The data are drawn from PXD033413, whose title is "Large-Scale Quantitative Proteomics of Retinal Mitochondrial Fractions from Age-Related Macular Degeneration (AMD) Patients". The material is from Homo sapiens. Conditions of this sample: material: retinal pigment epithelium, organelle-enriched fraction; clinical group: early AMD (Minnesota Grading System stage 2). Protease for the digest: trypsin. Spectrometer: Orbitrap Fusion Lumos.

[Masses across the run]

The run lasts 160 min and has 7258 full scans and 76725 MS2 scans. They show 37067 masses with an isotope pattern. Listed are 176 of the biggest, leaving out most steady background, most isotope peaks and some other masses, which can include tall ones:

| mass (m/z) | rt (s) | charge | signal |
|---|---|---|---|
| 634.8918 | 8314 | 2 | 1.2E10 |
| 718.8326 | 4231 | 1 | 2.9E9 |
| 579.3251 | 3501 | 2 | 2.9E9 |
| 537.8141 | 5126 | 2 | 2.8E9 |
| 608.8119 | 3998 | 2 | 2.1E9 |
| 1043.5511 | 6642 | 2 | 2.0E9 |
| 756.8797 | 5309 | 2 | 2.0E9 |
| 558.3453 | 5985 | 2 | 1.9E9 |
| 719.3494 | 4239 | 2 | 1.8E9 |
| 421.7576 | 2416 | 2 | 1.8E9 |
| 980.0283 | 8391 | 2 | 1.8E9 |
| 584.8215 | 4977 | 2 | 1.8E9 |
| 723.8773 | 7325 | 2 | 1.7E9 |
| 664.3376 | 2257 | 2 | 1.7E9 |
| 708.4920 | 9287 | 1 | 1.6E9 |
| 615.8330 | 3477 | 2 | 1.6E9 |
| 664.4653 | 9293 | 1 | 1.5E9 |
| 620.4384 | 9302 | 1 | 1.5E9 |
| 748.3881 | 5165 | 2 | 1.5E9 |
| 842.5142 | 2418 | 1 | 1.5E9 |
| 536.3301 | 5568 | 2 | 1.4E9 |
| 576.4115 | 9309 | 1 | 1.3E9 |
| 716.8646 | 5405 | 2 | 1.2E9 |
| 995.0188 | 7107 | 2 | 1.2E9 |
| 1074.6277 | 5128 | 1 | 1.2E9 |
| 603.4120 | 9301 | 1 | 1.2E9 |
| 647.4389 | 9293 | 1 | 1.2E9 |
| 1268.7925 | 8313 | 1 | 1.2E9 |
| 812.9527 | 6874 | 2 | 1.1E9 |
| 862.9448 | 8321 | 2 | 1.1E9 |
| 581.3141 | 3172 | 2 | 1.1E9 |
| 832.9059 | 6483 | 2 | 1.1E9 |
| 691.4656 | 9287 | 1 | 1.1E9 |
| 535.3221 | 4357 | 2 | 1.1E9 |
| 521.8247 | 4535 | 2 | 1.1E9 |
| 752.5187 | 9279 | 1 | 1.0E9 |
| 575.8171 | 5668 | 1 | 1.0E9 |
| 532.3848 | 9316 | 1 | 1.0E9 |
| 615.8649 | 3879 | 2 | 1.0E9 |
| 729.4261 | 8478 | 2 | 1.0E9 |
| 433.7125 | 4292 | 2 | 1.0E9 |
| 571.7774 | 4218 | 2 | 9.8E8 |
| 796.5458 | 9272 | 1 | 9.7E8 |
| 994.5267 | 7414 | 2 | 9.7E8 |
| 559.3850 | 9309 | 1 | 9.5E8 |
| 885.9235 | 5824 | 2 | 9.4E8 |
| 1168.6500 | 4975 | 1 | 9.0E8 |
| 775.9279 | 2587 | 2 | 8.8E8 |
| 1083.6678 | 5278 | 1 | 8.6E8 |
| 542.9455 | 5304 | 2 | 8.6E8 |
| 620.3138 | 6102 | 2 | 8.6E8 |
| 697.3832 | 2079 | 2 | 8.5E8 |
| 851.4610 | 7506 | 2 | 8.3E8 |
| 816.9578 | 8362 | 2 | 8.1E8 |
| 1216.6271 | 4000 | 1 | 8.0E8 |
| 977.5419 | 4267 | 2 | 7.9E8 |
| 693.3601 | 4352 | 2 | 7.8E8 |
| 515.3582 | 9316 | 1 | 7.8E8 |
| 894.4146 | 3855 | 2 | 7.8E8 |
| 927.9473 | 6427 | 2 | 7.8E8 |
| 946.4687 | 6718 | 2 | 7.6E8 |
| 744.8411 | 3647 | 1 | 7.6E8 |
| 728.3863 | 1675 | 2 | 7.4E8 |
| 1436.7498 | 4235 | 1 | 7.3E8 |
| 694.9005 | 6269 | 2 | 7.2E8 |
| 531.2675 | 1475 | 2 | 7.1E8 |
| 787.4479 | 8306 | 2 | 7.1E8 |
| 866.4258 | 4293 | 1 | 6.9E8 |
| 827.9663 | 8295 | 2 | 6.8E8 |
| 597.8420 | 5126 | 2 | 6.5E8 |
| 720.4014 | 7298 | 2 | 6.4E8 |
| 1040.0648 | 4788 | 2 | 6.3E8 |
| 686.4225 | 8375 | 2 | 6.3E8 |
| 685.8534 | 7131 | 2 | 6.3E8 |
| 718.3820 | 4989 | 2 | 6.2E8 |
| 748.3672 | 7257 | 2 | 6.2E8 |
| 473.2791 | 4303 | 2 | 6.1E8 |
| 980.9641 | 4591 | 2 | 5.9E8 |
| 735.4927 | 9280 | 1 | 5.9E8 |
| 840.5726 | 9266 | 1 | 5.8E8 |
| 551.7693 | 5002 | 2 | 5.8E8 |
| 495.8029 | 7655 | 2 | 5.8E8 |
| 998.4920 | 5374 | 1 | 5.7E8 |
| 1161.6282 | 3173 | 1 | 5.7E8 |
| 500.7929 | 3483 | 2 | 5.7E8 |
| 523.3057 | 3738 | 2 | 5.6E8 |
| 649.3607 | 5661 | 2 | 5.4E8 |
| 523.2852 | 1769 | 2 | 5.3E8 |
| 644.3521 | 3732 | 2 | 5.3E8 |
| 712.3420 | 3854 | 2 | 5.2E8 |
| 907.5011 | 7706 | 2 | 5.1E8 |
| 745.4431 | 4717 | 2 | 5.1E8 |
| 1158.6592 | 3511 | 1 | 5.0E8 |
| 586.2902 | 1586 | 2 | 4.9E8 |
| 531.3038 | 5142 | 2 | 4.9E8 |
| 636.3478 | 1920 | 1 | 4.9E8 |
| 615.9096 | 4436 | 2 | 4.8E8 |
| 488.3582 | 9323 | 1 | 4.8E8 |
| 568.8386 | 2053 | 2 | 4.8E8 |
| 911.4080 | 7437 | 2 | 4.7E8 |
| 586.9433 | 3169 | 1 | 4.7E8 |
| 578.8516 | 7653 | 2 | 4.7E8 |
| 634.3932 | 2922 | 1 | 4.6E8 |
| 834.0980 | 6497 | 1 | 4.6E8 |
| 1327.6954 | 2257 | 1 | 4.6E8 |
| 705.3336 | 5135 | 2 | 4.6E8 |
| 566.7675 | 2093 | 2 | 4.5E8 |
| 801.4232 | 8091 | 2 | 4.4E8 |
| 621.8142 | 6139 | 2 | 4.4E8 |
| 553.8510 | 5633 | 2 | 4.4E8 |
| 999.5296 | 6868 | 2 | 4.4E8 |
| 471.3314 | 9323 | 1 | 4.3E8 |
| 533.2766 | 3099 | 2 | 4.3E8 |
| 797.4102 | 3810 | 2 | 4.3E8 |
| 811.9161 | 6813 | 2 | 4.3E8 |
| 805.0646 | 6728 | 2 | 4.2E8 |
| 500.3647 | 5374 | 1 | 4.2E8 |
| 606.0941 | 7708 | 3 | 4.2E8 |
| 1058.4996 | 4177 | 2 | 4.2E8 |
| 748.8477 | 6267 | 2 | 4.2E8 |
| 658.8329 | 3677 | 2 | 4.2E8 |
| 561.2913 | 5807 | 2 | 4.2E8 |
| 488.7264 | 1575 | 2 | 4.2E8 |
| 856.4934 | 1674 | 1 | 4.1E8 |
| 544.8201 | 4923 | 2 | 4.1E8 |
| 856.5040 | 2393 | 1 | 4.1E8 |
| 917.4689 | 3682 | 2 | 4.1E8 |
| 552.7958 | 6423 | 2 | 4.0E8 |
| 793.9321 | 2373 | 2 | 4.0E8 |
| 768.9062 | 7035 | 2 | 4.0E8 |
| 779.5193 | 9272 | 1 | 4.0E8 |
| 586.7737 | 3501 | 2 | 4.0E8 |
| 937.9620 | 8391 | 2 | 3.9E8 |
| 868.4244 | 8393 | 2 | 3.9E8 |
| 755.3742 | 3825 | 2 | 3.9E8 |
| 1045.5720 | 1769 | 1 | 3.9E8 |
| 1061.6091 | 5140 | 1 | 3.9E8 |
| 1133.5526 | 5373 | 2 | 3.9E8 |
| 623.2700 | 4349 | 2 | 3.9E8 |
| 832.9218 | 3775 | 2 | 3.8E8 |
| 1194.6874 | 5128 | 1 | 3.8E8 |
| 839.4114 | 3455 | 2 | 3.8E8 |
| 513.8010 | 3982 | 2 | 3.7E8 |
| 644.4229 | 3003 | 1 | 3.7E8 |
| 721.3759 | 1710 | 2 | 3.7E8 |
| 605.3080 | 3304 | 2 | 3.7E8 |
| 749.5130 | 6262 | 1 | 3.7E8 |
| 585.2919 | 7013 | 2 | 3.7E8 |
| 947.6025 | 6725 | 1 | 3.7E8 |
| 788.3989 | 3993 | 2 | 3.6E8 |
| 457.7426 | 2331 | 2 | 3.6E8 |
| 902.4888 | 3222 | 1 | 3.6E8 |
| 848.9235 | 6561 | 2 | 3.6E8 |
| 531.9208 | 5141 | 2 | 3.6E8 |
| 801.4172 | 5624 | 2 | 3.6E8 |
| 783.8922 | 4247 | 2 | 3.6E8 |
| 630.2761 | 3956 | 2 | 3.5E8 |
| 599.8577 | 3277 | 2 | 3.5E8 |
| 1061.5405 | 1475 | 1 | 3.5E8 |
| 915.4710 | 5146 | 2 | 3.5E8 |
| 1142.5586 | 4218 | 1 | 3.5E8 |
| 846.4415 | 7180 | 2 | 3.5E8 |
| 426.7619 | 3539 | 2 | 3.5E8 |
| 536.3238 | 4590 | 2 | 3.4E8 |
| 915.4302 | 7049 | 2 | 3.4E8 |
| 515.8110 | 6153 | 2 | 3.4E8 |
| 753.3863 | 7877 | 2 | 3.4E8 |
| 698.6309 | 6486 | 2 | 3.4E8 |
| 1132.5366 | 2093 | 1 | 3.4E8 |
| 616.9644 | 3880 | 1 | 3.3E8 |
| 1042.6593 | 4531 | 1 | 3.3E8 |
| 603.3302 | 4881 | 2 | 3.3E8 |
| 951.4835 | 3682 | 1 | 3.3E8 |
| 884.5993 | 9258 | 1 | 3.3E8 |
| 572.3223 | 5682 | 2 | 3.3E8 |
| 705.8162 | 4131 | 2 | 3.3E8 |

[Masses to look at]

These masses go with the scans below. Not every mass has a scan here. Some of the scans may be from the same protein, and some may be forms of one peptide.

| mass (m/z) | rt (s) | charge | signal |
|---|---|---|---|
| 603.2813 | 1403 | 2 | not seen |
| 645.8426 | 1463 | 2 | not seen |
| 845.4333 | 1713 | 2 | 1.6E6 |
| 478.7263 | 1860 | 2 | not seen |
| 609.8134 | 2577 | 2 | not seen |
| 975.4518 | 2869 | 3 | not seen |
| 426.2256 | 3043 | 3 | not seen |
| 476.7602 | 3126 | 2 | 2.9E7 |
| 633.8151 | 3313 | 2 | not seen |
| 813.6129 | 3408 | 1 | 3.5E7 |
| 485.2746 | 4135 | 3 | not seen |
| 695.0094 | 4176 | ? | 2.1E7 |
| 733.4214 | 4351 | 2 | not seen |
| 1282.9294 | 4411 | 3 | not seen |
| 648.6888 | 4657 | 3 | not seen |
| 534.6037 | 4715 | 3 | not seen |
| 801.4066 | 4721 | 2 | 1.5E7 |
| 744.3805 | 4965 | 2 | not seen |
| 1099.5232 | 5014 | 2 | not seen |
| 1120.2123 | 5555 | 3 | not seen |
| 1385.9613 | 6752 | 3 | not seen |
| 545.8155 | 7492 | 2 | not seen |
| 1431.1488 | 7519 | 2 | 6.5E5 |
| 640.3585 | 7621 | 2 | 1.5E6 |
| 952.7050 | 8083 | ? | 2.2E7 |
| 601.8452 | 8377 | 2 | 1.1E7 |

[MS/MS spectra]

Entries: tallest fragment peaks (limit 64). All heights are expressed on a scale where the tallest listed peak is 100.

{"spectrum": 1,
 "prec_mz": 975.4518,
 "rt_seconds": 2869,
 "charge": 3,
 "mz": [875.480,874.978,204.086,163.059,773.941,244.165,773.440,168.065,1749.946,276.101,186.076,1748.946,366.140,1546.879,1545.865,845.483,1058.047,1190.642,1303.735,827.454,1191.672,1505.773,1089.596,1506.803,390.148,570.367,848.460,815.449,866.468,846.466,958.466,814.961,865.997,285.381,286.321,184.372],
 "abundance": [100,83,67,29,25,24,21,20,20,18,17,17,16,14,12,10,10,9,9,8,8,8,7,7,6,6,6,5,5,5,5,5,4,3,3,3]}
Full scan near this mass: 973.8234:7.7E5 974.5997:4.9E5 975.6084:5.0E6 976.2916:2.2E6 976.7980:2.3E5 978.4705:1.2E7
Candidates:
1. KN[Glycan:HexNAc2Hex6]LTLMATTSQLPK (confidence 0.90)
What each peak is:
y2	244.165
y8	845.483
y10	1089.596
y11	1190.642
y12	1303.735
b5	570.367
y8-H2O	827.454
HexNAc-2H2O oxonium	168.065
HexNAc-H2O oxonium	186.076
HexNAc oxonium	204.086
HexHexNAc oxonium	366.140
Y0++	773.440
Y1++	874.978
Y0	1545.865
Y1	1748.946
Y0++ iso1	773.941
Y1++ iso1	875.480
Y0 iso1	1546.879
Y1 iso1	1749.946

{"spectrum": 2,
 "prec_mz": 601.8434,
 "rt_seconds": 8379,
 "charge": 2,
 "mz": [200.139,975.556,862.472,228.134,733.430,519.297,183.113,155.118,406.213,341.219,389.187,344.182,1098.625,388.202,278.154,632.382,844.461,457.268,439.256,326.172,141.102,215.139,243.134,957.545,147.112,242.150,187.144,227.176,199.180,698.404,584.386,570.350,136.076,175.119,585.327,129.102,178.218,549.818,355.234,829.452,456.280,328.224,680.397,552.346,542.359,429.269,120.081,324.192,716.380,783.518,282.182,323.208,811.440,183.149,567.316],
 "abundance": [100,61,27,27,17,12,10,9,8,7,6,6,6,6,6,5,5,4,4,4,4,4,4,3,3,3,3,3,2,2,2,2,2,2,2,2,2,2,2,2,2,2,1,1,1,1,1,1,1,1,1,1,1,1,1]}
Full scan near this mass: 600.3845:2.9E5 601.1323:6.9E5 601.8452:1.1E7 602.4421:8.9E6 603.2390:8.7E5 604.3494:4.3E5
Candidates:
1. NILETLLQMK (confidence 0.99)
What each peak is:
y1	147.112
y2	278.154
y3	406.213
y4	519.297
y5	632.382
y6	733.430
y7	862.472
y8	975.556
b2	228.134
b3	341.219
y1-H2O	129.102
y3-H2O	388.202
y3-NH3	389.187
y7-H2O	844.461
y8-H2O	957.545
b3-H2O	323.208
b3-NH3	324.192
a2	200.139
int(TL-CO)	187.144
int(IL-CO)	199.180
int(TL)	215.139
int(IL)	227.176
int(LQ)	242.150
int(LE)	243.134
int(LET-H2O)	326.172
int(TLL)	328.224
int(LET)	344.182
int(LLQ)	355.234
int(TLLQ)	456.280
int(ILET)	457.268

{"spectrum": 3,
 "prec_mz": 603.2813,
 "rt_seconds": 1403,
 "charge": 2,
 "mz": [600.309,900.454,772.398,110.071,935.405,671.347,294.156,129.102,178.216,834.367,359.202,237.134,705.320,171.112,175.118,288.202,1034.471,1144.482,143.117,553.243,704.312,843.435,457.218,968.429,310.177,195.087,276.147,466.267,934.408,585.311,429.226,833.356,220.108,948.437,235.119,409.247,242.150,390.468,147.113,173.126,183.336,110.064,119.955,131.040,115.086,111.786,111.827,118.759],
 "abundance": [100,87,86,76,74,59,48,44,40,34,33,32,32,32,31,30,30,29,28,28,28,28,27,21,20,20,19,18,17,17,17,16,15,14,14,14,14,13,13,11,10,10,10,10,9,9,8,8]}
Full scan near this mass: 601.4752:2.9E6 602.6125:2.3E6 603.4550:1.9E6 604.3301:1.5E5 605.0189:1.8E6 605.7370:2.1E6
Candidates:
1. SSMGATAPEAQR (confidence 0.99)
What each peak is:
y1	175.118
y5	600.309
y6	671.347
y7	772.398
y8	843.435
y9	900.454

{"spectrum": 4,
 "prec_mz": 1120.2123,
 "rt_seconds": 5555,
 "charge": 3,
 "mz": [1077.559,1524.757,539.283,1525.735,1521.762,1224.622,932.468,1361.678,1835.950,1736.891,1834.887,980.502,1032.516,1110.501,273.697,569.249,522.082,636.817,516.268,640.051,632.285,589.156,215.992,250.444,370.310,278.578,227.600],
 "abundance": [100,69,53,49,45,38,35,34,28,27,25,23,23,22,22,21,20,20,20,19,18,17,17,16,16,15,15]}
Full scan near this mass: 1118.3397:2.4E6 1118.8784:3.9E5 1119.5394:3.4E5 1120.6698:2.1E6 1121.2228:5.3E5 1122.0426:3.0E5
Candidates:
1. [Acetyl]-AERPGPPGGAVSATAYPDTPAEFPPHLQAGAMR (confidence 0.90)
What each peak is:
y9	980.502
y10	1077.559
y10++	539.283
y11	1224.622
y14	1521.762
y17	1834.887
b10	932.468
b11++	516.268
b15	1361.678
b16	1524.757
b14-H2O++	636.817

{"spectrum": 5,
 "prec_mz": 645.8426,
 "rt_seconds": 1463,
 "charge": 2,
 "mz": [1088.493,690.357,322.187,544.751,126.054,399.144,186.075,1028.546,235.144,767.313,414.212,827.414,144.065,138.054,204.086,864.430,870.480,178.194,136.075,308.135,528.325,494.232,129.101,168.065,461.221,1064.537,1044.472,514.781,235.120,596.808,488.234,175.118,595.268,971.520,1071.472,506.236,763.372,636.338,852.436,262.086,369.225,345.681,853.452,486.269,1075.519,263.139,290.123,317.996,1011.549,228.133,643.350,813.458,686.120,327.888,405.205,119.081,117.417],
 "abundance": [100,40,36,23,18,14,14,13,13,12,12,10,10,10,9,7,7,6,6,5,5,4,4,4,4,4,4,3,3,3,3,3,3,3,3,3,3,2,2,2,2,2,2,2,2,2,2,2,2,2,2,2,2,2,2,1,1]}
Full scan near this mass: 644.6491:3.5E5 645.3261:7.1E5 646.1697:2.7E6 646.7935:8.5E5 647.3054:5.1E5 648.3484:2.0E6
Candidates:
1. YVGTGGIDQKPR (confidence 0.90)
What each peak is:
y1	175.118
y4	528.325
y5	643.350
y7	813.458
y8	870.480
y9	971.520
y9++	486.269
y10	1028.546
y10++	514.781
b2	263.139
b8	763.372
y8-NH3	853.452
a2	235.144
imm(Y)	136.075

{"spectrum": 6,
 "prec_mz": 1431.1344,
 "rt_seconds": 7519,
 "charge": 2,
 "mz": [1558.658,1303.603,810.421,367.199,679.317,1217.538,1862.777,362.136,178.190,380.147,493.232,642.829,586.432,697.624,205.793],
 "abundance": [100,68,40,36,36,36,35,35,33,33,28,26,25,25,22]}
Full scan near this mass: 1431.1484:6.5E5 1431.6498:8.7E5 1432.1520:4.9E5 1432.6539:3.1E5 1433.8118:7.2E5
Candidates:
1. DYTIWLAHSTDPEDYEDGC[Carbamidomethyl]ILGYK (confidence 0.90)
What each peak is:
y3	367.199
y7	810.421
b3	380.147
b4	493.232
b5	679.317
b11	1303.603
b3-H2O	362.136

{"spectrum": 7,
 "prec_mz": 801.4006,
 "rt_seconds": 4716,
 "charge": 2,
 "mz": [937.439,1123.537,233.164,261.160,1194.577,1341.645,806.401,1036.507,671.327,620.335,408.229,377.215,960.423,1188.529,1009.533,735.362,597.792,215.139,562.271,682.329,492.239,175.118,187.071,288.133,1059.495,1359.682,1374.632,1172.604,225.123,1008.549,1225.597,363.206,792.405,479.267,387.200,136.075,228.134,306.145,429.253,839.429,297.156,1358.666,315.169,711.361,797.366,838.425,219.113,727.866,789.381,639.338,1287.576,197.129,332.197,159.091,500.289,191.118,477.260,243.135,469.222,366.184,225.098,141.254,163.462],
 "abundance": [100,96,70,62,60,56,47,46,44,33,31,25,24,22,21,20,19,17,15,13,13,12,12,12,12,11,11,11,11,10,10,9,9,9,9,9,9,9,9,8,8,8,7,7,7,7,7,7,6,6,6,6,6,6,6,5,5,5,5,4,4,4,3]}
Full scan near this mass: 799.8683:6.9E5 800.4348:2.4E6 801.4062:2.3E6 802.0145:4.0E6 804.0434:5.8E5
Candidates:
1. FLFASVMADKDTTR (confidence 0.99)
What each peak is:
y1	175.118
y3	377.215
y4	492.239
y5	620.335
y6	735.362
y7	806.401
y8	937.439
y8++	469.222
y9	1036.507
y10	1123.537
y10++	562.271
y11	1194.577
y11++	597.792
y12	1341.645
y12++	671.327
y13++	727.866
b2	261.160
b3	408.229
b4	479.267
b11	1225.597
y7-NH3	789.381
a2	233.164
prec-H2O++	792.405
int(AD)	187.071
int(FA-CO)	191.118
int(FA)	219.113
int(FAS-H2O)	288.133
int(FAS)	306.145
int(LFA)	332.197

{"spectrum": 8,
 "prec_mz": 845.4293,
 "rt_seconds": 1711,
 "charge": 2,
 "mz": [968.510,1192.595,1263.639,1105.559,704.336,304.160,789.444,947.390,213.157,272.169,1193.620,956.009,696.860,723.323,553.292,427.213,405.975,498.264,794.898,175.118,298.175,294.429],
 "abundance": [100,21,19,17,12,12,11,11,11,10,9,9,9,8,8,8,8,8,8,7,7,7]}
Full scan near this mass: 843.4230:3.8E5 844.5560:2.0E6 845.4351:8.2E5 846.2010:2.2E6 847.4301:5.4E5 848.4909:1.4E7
Candidates:
1. TPVEASHPVENASVPR (confidence 0.99)
What each peak is:
y1	175.118
y2	272.169
y9	968.510
y10	1105.559
y10++	553.292
y11	1192.595
y12	1263.639
y13++	696.860
y15++	794.898
b3	298.175
b4	427.213
b5	498.264
b7-H2O	704.336

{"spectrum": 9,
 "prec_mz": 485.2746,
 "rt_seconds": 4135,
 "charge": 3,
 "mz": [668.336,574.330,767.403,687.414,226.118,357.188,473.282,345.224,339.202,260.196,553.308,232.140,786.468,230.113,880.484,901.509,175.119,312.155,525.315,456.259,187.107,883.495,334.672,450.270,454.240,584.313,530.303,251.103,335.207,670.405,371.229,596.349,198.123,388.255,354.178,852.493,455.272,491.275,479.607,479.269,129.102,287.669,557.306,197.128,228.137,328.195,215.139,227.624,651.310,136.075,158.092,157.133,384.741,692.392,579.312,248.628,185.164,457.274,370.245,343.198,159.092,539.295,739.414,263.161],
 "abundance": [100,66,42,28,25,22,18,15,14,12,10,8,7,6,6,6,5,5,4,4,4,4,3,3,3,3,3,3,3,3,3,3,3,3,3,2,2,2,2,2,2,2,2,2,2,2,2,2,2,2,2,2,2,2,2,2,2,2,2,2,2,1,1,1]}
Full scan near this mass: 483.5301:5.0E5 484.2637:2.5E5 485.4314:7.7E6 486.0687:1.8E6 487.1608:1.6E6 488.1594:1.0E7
Candidates:
1. REAPVDVLTQIGR (confidence 0.99)
What each peak is:
y1	175.119
y2	232.140
y3	345.224
y4	473.282
y5	574.330
y5++	287.669
y6	687.414
y8	901.509
b3	357.188
b4	454.240
b4++	227.624
b5	553.308
b6	668.336
b6++	334.672
b7	767.403
b8	880.484
b9++	491.275
y1-NH3	158.092
y3-NH3	328.195
y4-H2O	455.272
y4-NH3	456.259
y5-NH3	557.306
y6-H2O++	335.207
y7-H2O++	384.741
y8-H2O	883.495
b6-NH3	651.310
a5	525.315
a8	852.493
prec-H2O+++	479.269
int(PV)	197.128
int(LT)	215.139
int(TQ)	230.113
int(PVD)	312.155
int(LTQ)	343.198
prec-H2O+++ iso1	479.607

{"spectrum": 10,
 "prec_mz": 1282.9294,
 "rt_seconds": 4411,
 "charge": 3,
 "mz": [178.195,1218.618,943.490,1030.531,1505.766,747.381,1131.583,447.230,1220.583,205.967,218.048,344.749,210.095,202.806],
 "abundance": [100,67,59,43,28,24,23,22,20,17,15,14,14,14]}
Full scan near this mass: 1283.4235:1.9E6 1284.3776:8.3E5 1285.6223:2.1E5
Candidates:
1. AWGNLSNYNSSAQTSGASNTTQTSSLSTSPVSNVSNAR (confidence 0.60)
What each peak is:
y4	447.230
y7	747.381
y10	1030.531
y11	1131.583
y12	1218.618
y15	1505.766

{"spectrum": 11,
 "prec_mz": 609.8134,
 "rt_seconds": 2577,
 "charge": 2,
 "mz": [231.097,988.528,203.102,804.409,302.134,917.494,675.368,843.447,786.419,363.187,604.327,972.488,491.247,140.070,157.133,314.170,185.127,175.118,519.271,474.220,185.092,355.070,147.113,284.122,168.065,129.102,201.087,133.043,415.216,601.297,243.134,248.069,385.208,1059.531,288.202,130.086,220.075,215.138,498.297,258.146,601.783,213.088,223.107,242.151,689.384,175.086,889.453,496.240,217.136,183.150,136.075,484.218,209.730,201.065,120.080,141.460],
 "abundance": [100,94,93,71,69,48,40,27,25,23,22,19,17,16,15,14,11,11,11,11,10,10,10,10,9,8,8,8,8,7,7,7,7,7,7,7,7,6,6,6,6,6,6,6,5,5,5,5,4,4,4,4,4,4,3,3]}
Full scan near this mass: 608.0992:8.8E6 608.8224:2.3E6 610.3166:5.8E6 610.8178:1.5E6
Candidates:
1. TEALEALQSEK (confidence 0.99)
What each peak is:
y1	147.113
y3	363.187
y4	491.247
y5	604.327
y6	675.368
y7	804.409
y8	917.494
y9	988.528
b2	231.097
b3	302.134
b4	415.216
y1-H2O	129.102
y1-NH3	130.086
y2-H2O	258.146
y4-NH3	474.220
b2-H2O	213.088
b3-H2O	284.122
a2	203.102
prec-NH3++	601.297
int(AL-CO)	157.133
int(AL)	185.127
int(EA)	201.087
int(LE-CO)	215.138
int(LQ)	242.151
int(LE)	243.134
int(EAL)	314.170
int(ALEA)	385.208

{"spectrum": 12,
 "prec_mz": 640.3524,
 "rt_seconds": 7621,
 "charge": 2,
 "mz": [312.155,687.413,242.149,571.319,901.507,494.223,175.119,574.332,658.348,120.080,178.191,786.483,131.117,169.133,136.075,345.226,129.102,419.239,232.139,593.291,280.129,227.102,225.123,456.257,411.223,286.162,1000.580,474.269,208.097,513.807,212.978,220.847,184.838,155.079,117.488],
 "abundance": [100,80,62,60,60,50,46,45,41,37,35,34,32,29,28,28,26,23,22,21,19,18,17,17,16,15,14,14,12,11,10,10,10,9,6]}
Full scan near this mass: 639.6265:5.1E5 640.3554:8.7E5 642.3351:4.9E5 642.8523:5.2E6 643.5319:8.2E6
Relative to scan 9, the neutral mass is about 174.11 Da lighter. Shared peaks include scan 9's y1, y2, y3, y5, y6 and y8. Shifted by that mass: scan 9's b4 to 280.129 (b3 here), b6 to 494.223 (b5 here), b7 to 593.291 (b6 here).
Candidates:
1. [Glu->pyro-Glu]-EAPVDVLTQIGR (confidence 0.75)
What each peak is:
y1	175.119
y2	232.139
y3	345.226
y5	574.332
y6	687.413
y7	786.483
y8	901.507
y9	1000.580
b3	280.129
b5	494.223
b6	593.291
y4-NH3	456.257
a2	155.079
int(QI)	242.149
int(PVD)	312.155
int(PVDV)	411.223

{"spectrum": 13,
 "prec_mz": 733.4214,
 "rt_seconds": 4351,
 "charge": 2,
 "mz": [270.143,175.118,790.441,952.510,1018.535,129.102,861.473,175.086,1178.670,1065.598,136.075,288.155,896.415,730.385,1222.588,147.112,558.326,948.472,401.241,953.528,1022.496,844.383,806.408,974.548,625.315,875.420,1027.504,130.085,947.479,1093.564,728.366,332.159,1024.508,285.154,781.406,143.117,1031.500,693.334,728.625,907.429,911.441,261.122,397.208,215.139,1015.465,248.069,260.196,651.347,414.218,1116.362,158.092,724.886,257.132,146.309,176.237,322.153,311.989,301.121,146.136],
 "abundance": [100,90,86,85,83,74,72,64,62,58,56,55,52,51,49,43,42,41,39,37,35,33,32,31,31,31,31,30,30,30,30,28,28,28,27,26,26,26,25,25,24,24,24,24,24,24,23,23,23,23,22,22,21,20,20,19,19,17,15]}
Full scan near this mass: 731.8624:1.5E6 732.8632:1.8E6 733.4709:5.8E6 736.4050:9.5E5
Candidates:
1. STVLINQAEHILK (confidence 0.99)
What each peak is:
y1	147.112
y2	260.196
y8	952.510
y9	1065.598
y10	1178.670
b3	288.155
b4	401.241
b10	1093.564
y1-H2O	129.102
y1-NH3	130.085
b3-H2O	270.143

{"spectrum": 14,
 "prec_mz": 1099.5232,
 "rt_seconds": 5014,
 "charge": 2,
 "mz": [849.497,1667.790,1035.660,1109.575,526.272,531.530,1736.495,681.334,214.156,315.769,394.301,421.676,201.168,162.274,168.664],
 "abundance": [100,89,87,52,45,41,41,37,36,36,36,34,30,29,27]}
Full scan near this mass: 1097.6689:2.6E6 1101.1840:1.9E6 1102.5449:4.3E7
Candidates:
1. QLMASPSQDMEMPLINQHK (confidence 0.60)
What each peak is:
y4	526.272
y7	849.497
y9	1109.575
y14	1667.790
a2	214.156

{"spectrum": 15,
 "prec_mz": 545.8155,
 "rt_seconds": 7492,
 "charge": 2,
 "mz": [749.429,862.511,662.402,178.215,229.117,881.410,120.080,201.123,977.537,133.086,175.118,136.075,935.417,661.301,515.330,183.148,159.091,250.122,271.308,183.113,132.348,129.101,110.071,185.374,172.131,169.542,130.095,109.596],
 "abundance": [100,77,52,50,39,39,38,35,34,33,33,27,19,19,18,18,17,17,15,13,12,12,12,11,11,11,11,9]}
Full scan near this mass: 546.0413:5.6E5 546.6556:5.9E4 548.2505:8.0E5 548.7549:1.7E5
Candidates:
1. LDISFNLLR (confidence 0.99)
What each peak is:
y1	175.118
y4	515.330
y5	662.402
y6	749.429
y7	862.511
y8	977.537
b2	229.117
a2	201.123
imm(F)	120.080

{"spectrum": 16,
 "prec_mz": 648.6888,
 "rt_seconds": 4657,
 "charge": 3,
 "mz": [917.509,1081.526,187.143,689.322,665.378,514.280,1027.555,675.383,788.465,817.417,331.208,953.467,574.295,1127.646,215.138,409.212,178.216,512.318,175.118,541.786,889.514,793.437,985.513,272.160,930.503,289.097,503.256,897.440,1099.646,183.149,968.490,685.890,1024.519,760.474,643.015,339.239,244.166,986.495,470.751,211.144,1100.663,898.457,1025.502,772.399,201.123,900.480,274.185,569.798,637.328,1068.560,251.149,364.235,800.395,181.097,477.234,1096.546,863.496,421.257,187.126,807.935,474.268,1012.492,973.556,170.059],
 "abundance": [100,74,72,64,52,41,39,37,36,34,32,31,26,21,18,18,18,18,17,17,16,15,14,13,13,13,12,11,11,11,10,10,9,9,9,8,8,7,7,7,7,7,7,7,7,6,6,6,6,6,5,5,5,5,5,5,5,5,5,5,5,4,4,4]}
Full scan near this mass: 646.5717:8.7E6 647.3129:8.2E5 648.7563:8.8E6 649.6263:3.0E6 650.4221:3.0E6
Candidates:
1. RLEIYLEPLKDAGDGVR (confidence 0.99)
What each peak is:
y1	175.118
y2	274.185
y3	331.208
y5	503.256
y6	574.295
y7	689.322
y8	817.417
y8++	409.212
y9	930.503
y10	1027.555
y10++	514.280
b4	512.318
b5	675.383
b6	788.465
b7	917.509
b9	1127.646
b11++	685.890
y8-NH3	800.395
y11-H2O++	569.798
b7-NH3	900.480
a6	760.474
a7	889.514
a9	1099.646
prec-NH3+++	643.015
int(PL-CO)	183.149
int(PL)	211.144
int(PLK)	339.239
Probably co-isolated: TLGAC[Carbamidomethyl]QPFFVR [z=2] - b2 215.138, b3 272.160, y3 421.257, y5 665.378, y6 793.437, y7 953.467, y9 1081.526

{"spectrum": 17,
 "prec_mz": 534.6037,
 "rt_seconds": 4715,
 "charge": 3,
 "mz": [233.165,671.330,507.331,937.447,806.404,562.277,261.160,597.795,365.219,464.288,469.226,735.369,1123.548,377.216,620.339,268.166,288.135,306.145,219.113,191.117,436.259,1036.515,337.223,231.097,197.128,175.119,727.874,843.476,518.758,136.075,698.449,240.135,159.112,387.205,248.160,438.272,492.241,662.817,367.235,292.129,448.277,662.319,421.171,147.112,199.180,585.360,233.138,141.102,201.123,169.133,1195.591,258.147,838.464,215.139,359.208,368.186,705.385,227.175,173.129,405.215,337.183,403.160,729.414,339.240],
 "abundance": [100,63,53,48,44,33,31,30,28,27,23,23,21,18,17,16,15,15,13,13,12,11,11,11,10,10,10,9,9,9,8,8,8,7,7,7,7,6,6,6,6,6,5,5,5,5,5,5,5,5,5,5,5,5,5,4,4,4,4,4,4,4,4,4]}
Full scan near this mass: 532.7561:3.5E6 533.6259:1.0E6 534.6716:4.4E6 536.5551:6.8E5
The same neutral mass as scan 7, at another charge and at about the same time. Shared peaks include that scan's y8, y8++, y9, y10, y10++, y11++, y12++ and y13++.
Candidates:
1. FLFASVMADKDTTR (confidence 0.99)
What each peak is:
y1	175.119
y3	377.216
y4	492.241
y5	620.339
y6	735.369
y6++	368.186
y7	806.404
y8	937.447
y8++	469.226
y9	1036.515
y9++	518.758
y10	1123.548
y10++	562.277
y11++	597.795
y12++	671.330
y13++	727.874
b2	261.160
y3-H2O	359.208
y12-H2O++	662.319
y12-NH3++	662.817
a2	233.165
int(FA-CO)	191.117
int(FA)	219.113
int(ASV-H2O)	240.135
int(ASV)	258.147
int(FAS-H2O)	288.135
int(FAS)	306.145
int(FASV)	405.215

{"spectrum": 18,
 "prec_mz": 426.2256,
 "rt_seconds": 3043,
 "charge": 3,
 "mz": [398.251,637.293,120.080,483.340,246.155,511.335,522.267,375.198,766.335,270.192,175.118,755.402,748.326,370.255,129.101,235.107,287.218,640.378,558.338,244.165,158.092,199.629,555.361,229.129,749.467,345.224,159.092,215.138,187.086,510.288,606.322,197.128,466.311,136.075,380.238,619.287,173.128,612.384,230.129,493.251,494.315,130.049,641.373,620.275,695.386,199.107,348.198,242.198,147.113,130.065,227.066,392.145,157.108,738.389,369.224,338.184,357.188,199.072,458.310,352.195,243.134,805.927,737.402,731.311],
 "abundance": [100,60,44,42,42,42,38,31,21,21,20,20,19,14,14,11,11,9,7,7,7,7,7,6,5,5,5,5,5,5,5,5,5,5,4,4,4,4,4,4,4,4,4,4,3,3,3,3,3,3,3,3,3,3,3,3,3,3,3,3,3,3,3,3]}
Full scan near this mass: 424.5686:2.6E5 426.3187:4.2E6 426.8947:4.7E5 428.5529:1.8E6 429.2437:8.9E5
Candidates:
1. RLQIEDFEAR (confidence 0.99)
What each peak is:
y1	175.118
y2	246.155
y3	375.198
y4	522.267
y5	637.293
y6	766.335
b2	270.192
b3	398.251
b3++	199.629
b4	511.335
b5	640.378
b6	755.402
y1-H2O	157.108
y1-NH3	158.092
y2-NH3	229.129
y3-H2O	357.188
y5-H2O	619.287
y6-H2O	748.326
b3-H2O	380.238
a2	242.198
a3	370.255
a4	483.340
a5	612.384
int(IE-CO)	215.138
int(IE)	243.134
int(EDF)	392.145
imm(F)	120.080

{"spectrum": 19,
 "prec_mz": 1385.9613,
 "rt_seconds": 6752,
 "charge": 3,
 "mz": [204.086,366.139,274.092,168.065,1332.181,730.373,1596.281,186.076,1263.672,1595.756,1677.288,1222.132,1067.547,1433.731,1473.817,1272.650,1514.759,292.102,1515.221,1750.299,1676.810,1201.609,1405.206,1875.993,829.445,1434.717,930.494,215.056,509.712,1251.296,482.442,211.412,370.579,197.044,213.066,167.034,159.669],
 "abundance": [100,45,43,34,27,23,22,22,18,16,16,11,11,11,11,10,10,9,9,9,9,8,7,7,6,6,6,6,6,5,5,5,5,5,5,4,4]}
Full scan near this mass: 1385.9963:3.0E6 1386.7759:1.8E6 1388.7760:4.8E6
Candidates:
1. FNPN[Glycan:HexNAc3Hex4Fuc1NeuAc1]ISWQPIPVHTVPITEDR picked at isotope +1 (confidence 0.90)
What each peak is:
y6	730.373
y7	829.445
y8	930.494
y9	1067.547
y11	1263.672
y13	1473.817
HexNAc-2H2O oxonium	168.065
HexNAc-H2O oxonium	186.076
HexNAc oxonium	204.086
NeuAc-H2O oxonium	274.092
NeuAc oxonium	292.102
HexHexNAc oxonium	366.139
Y1++	1332.181
Y1+Fuc++	1405.206
Y2++	1433.731
Y3++	1514.759
Y4++	1595.756
Y5++	1676.810

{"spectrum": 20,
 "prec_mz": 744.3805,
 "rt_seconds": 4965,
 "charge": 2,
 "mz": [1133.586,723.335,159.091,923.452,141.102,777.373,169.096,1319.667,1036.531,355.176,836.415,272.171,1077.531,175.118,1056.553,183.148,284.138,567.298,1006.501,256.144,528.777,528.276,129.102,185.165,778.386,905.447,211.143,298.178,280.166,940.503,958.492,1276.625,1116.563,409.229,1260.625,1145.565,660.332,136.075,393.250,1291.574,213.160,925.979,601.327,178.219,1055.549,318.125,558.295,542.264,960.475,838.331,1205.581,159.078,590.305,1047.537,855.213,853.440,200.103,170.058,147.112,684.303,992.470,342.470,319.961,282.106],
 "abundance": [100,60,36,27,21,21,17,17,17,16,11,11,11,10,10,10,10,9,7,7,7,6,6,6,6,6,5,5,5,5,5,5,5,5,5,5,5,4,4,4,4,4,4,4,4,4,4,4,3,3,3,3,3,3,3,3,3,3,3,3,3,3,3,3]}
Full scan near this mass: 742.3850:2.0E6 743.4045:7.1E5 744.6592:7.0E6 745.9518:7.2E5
Candidates:
1. APWPLSLPGC[Carbamidomethyl]PHR (confidence 0.99)
What each peak is:
y1	175.118
y3	409.229
y6	723.335
y7	836.415
y8	923.452
y9	1036.531
y10	1133.586
y10++	567.298
y11	1319.667
y11++	660.332
b2	169.096
b3	355.176
y8-H2O	905.447
y10-NH3	1116.563
y10-H2O++	558.295
a2	141.102
int(PL-CO)	183.148
int(PL)	211.143
int(PW-CO)	256.144
int(PW)	284.138
imm(W)	159.091

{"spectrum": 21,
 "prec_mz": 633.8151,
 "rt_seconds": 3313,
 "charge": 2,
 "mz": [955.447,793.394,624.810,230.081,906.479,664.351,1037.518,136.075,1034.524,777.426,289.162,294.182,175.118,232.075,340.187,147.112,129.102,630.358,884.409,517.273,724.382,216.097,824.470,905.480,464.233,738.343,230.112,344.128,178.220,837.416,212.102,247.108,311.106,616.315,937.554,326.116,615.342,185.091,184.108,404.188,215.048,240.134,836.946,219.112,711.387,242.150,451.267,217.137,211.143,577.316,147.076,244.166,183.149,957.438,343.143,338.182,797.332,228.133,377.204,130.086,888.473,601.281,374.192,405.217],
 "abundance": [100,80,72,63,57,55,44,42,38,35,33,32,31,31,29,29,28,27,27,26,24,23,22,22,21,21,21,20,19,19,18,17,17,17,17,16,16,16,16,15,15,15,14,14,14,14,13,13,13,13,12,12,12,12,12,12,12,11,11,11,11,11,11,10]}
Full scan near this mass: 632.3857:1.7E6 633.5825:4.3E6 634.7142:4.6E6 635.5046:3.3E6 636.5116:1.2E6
Candidates:
1. QTMLESLSTEK (confidence 0.99)
What each peak is:
y1	147.112
y3	377.204
y4	464.233
y5	577.316
y5++	289.162
y6	664.351
y7	793.394
y8	906.479
y9	1037.518
b2	230.112
y1-H2O	129.102
y1-NH3	130.086
y8-H2O	888.473
b2-H2O	212.102
b3-H2O	343.143
b3-NH3	344.128
prec-H2O++	624.810
Probably co-isolated: AC[Carbamidomethyl]EQFLLDNR [z=2] - y1 175.118, b2 232.075, y3 404.188, y4 517.273, y5 630.358, y6 777.426, y7 905.480, y8 1034.524

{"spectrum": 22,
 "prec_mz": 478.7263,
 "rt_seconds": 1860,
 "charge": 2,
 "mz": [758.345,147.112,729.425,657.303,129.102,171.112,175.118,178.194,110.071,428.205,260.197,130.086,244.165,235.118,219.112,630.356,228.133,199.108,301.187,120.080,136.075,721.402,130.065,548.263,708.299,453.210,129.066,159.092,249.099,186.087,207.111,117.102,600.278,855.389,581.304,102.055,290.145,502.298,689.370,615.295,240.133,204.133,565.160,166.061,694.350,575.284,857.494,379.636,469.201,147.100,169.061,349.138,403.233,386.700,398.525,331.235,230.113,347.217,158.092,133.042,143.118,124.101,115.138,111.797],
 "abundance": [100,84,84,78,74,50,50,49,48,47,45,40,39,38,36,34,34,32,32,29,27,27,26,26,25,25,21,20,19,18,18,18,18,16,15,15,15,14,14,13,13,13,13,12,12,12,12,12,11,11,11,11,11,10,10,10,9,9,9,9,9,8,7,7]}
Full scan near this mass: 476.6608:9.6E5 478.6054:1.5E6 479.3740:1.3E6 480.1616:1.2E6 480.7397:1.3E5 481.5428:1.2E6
Candidates:
1. TPTGFYDR (confidence 0.99)
What each peak is:
y1	175.118
y2	290.145
y3	453.210
y4	600.278
y5	657.303
y6	758.345
y7	855.389
y7++	428.205
b2	199.108
y1-NH3	158.092
a2	171.112
imm(F)	120.080
imm(Y)	136.075
Probably co-isolated: VQVQVVER [z=2] - b2 228.133, y3 403.233, y4 502.298, y5 630.356, y6 729.425

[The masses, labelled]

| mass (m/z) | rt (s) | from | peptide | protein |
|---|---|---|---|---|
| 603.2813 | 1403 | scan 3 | SSMGATAPEAQR | ZFYVE27 |
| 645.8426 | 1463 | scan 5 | YVGTGGIDQKPR | CEMIP2 |
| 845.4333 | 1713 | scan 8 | TPVEASHPVENASVPR | GOLGA5 |
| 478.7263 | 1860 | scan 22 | TPTGFYDR | PHKB |
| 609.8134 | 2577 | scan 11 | TEALEALQSEK | GOLGA5 |
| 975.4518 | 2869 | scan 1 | KN[Glycan:HexNAc2Hex6]LTLMATTSQLPK | ACP2 |
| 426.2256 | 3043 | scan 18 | RLQIEDFEAR | NDUFA13 |
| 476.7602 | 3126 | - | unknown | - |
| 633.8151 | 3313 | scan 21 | QTMLESLSTEK | GOLGA5 |
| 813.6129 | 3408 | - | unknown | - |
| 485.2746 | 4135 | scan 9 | REAPVDVLTQIGR | TMEM109 |
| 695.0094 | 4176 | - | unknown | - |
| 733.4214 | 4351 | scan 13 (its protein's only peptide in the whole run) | STVLINQAEHILK | MID2 (rests on one peptide) |
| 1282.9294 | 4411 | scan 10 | AWGNLSNYNSSAQTSGASNTTQTSSLSTSPVSNVSNAR (uncertain) | ROR2, if the peptide is right |
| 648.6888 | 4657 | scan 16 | RLEIYLEPLKDAGDGVR | ZFYVE27 |
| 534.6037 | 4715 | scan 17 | FLFASVMADKDTTR | SORT1 |
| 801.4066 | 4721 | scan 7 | FLFASVMADKDTTR | SORT1 |
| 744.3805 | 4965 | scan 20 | APWPLSLPGC[Carbamidomethyl]PHR | ACP2 |
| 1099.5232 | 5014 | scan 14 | QLMASPSQDMEMPLINQHK (uncertain) | ROR2, if the peptide is right |
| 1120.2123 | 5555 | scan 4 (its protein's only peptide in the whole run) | [Acetyl]-AERPGPPGGAVSATAYPDTPAEFPPHLQAGAMR | TMEM42 (rests on one peptide) |
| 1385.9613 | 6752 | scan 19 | FNPN[Glycan:HexNAc3Hex4Fuc1NeuAc1]ISWQPIPVHTVPITEDR picked at isotope +1 | ACP2 |
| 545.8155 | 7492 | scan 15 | LDISFNLLR | PPP1R7 |
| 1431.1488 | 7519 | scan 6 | DYTIWLAHSTDPEDYEDGC[Carbamidomethyl]ILGYK | SORT1 |
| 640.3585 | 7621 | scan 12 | [Glu->pyro-Glu]-EAPVDVLTQIGR (uncertain) | TMEM109, if the peptide is right |
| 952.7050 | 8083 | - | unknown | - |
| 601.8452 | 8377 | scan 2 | NILETLLQMK | MRPS35 |

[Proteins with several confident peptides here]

- Scans 1, 19 and 20: 3 peptides of Lysosomal acid phosphatase (ACP2, P11117). These scans cover residues 130-150, 266-279 and 336-348 of its 423 residues.
- Scans 3 and 16: 2 peptides of Protrudin (ZFYVE27, Q5T4F4). These scans cover residues 46-62 and 385-396 of its 411 residues.
- Scans 6, 7 and 17: 2 peptides of Sortilin (SORT1, Q99523). These scans cover residues 312-325 and 616-639 of its 831 residues.
- Scans 8, 11 and 21: 3 peptides of Golgin subfamily A member 5 (GOLGA5, Q8TBA6). These scans cover residues 90-105, 319-329 and 602-612 of its 731 residues.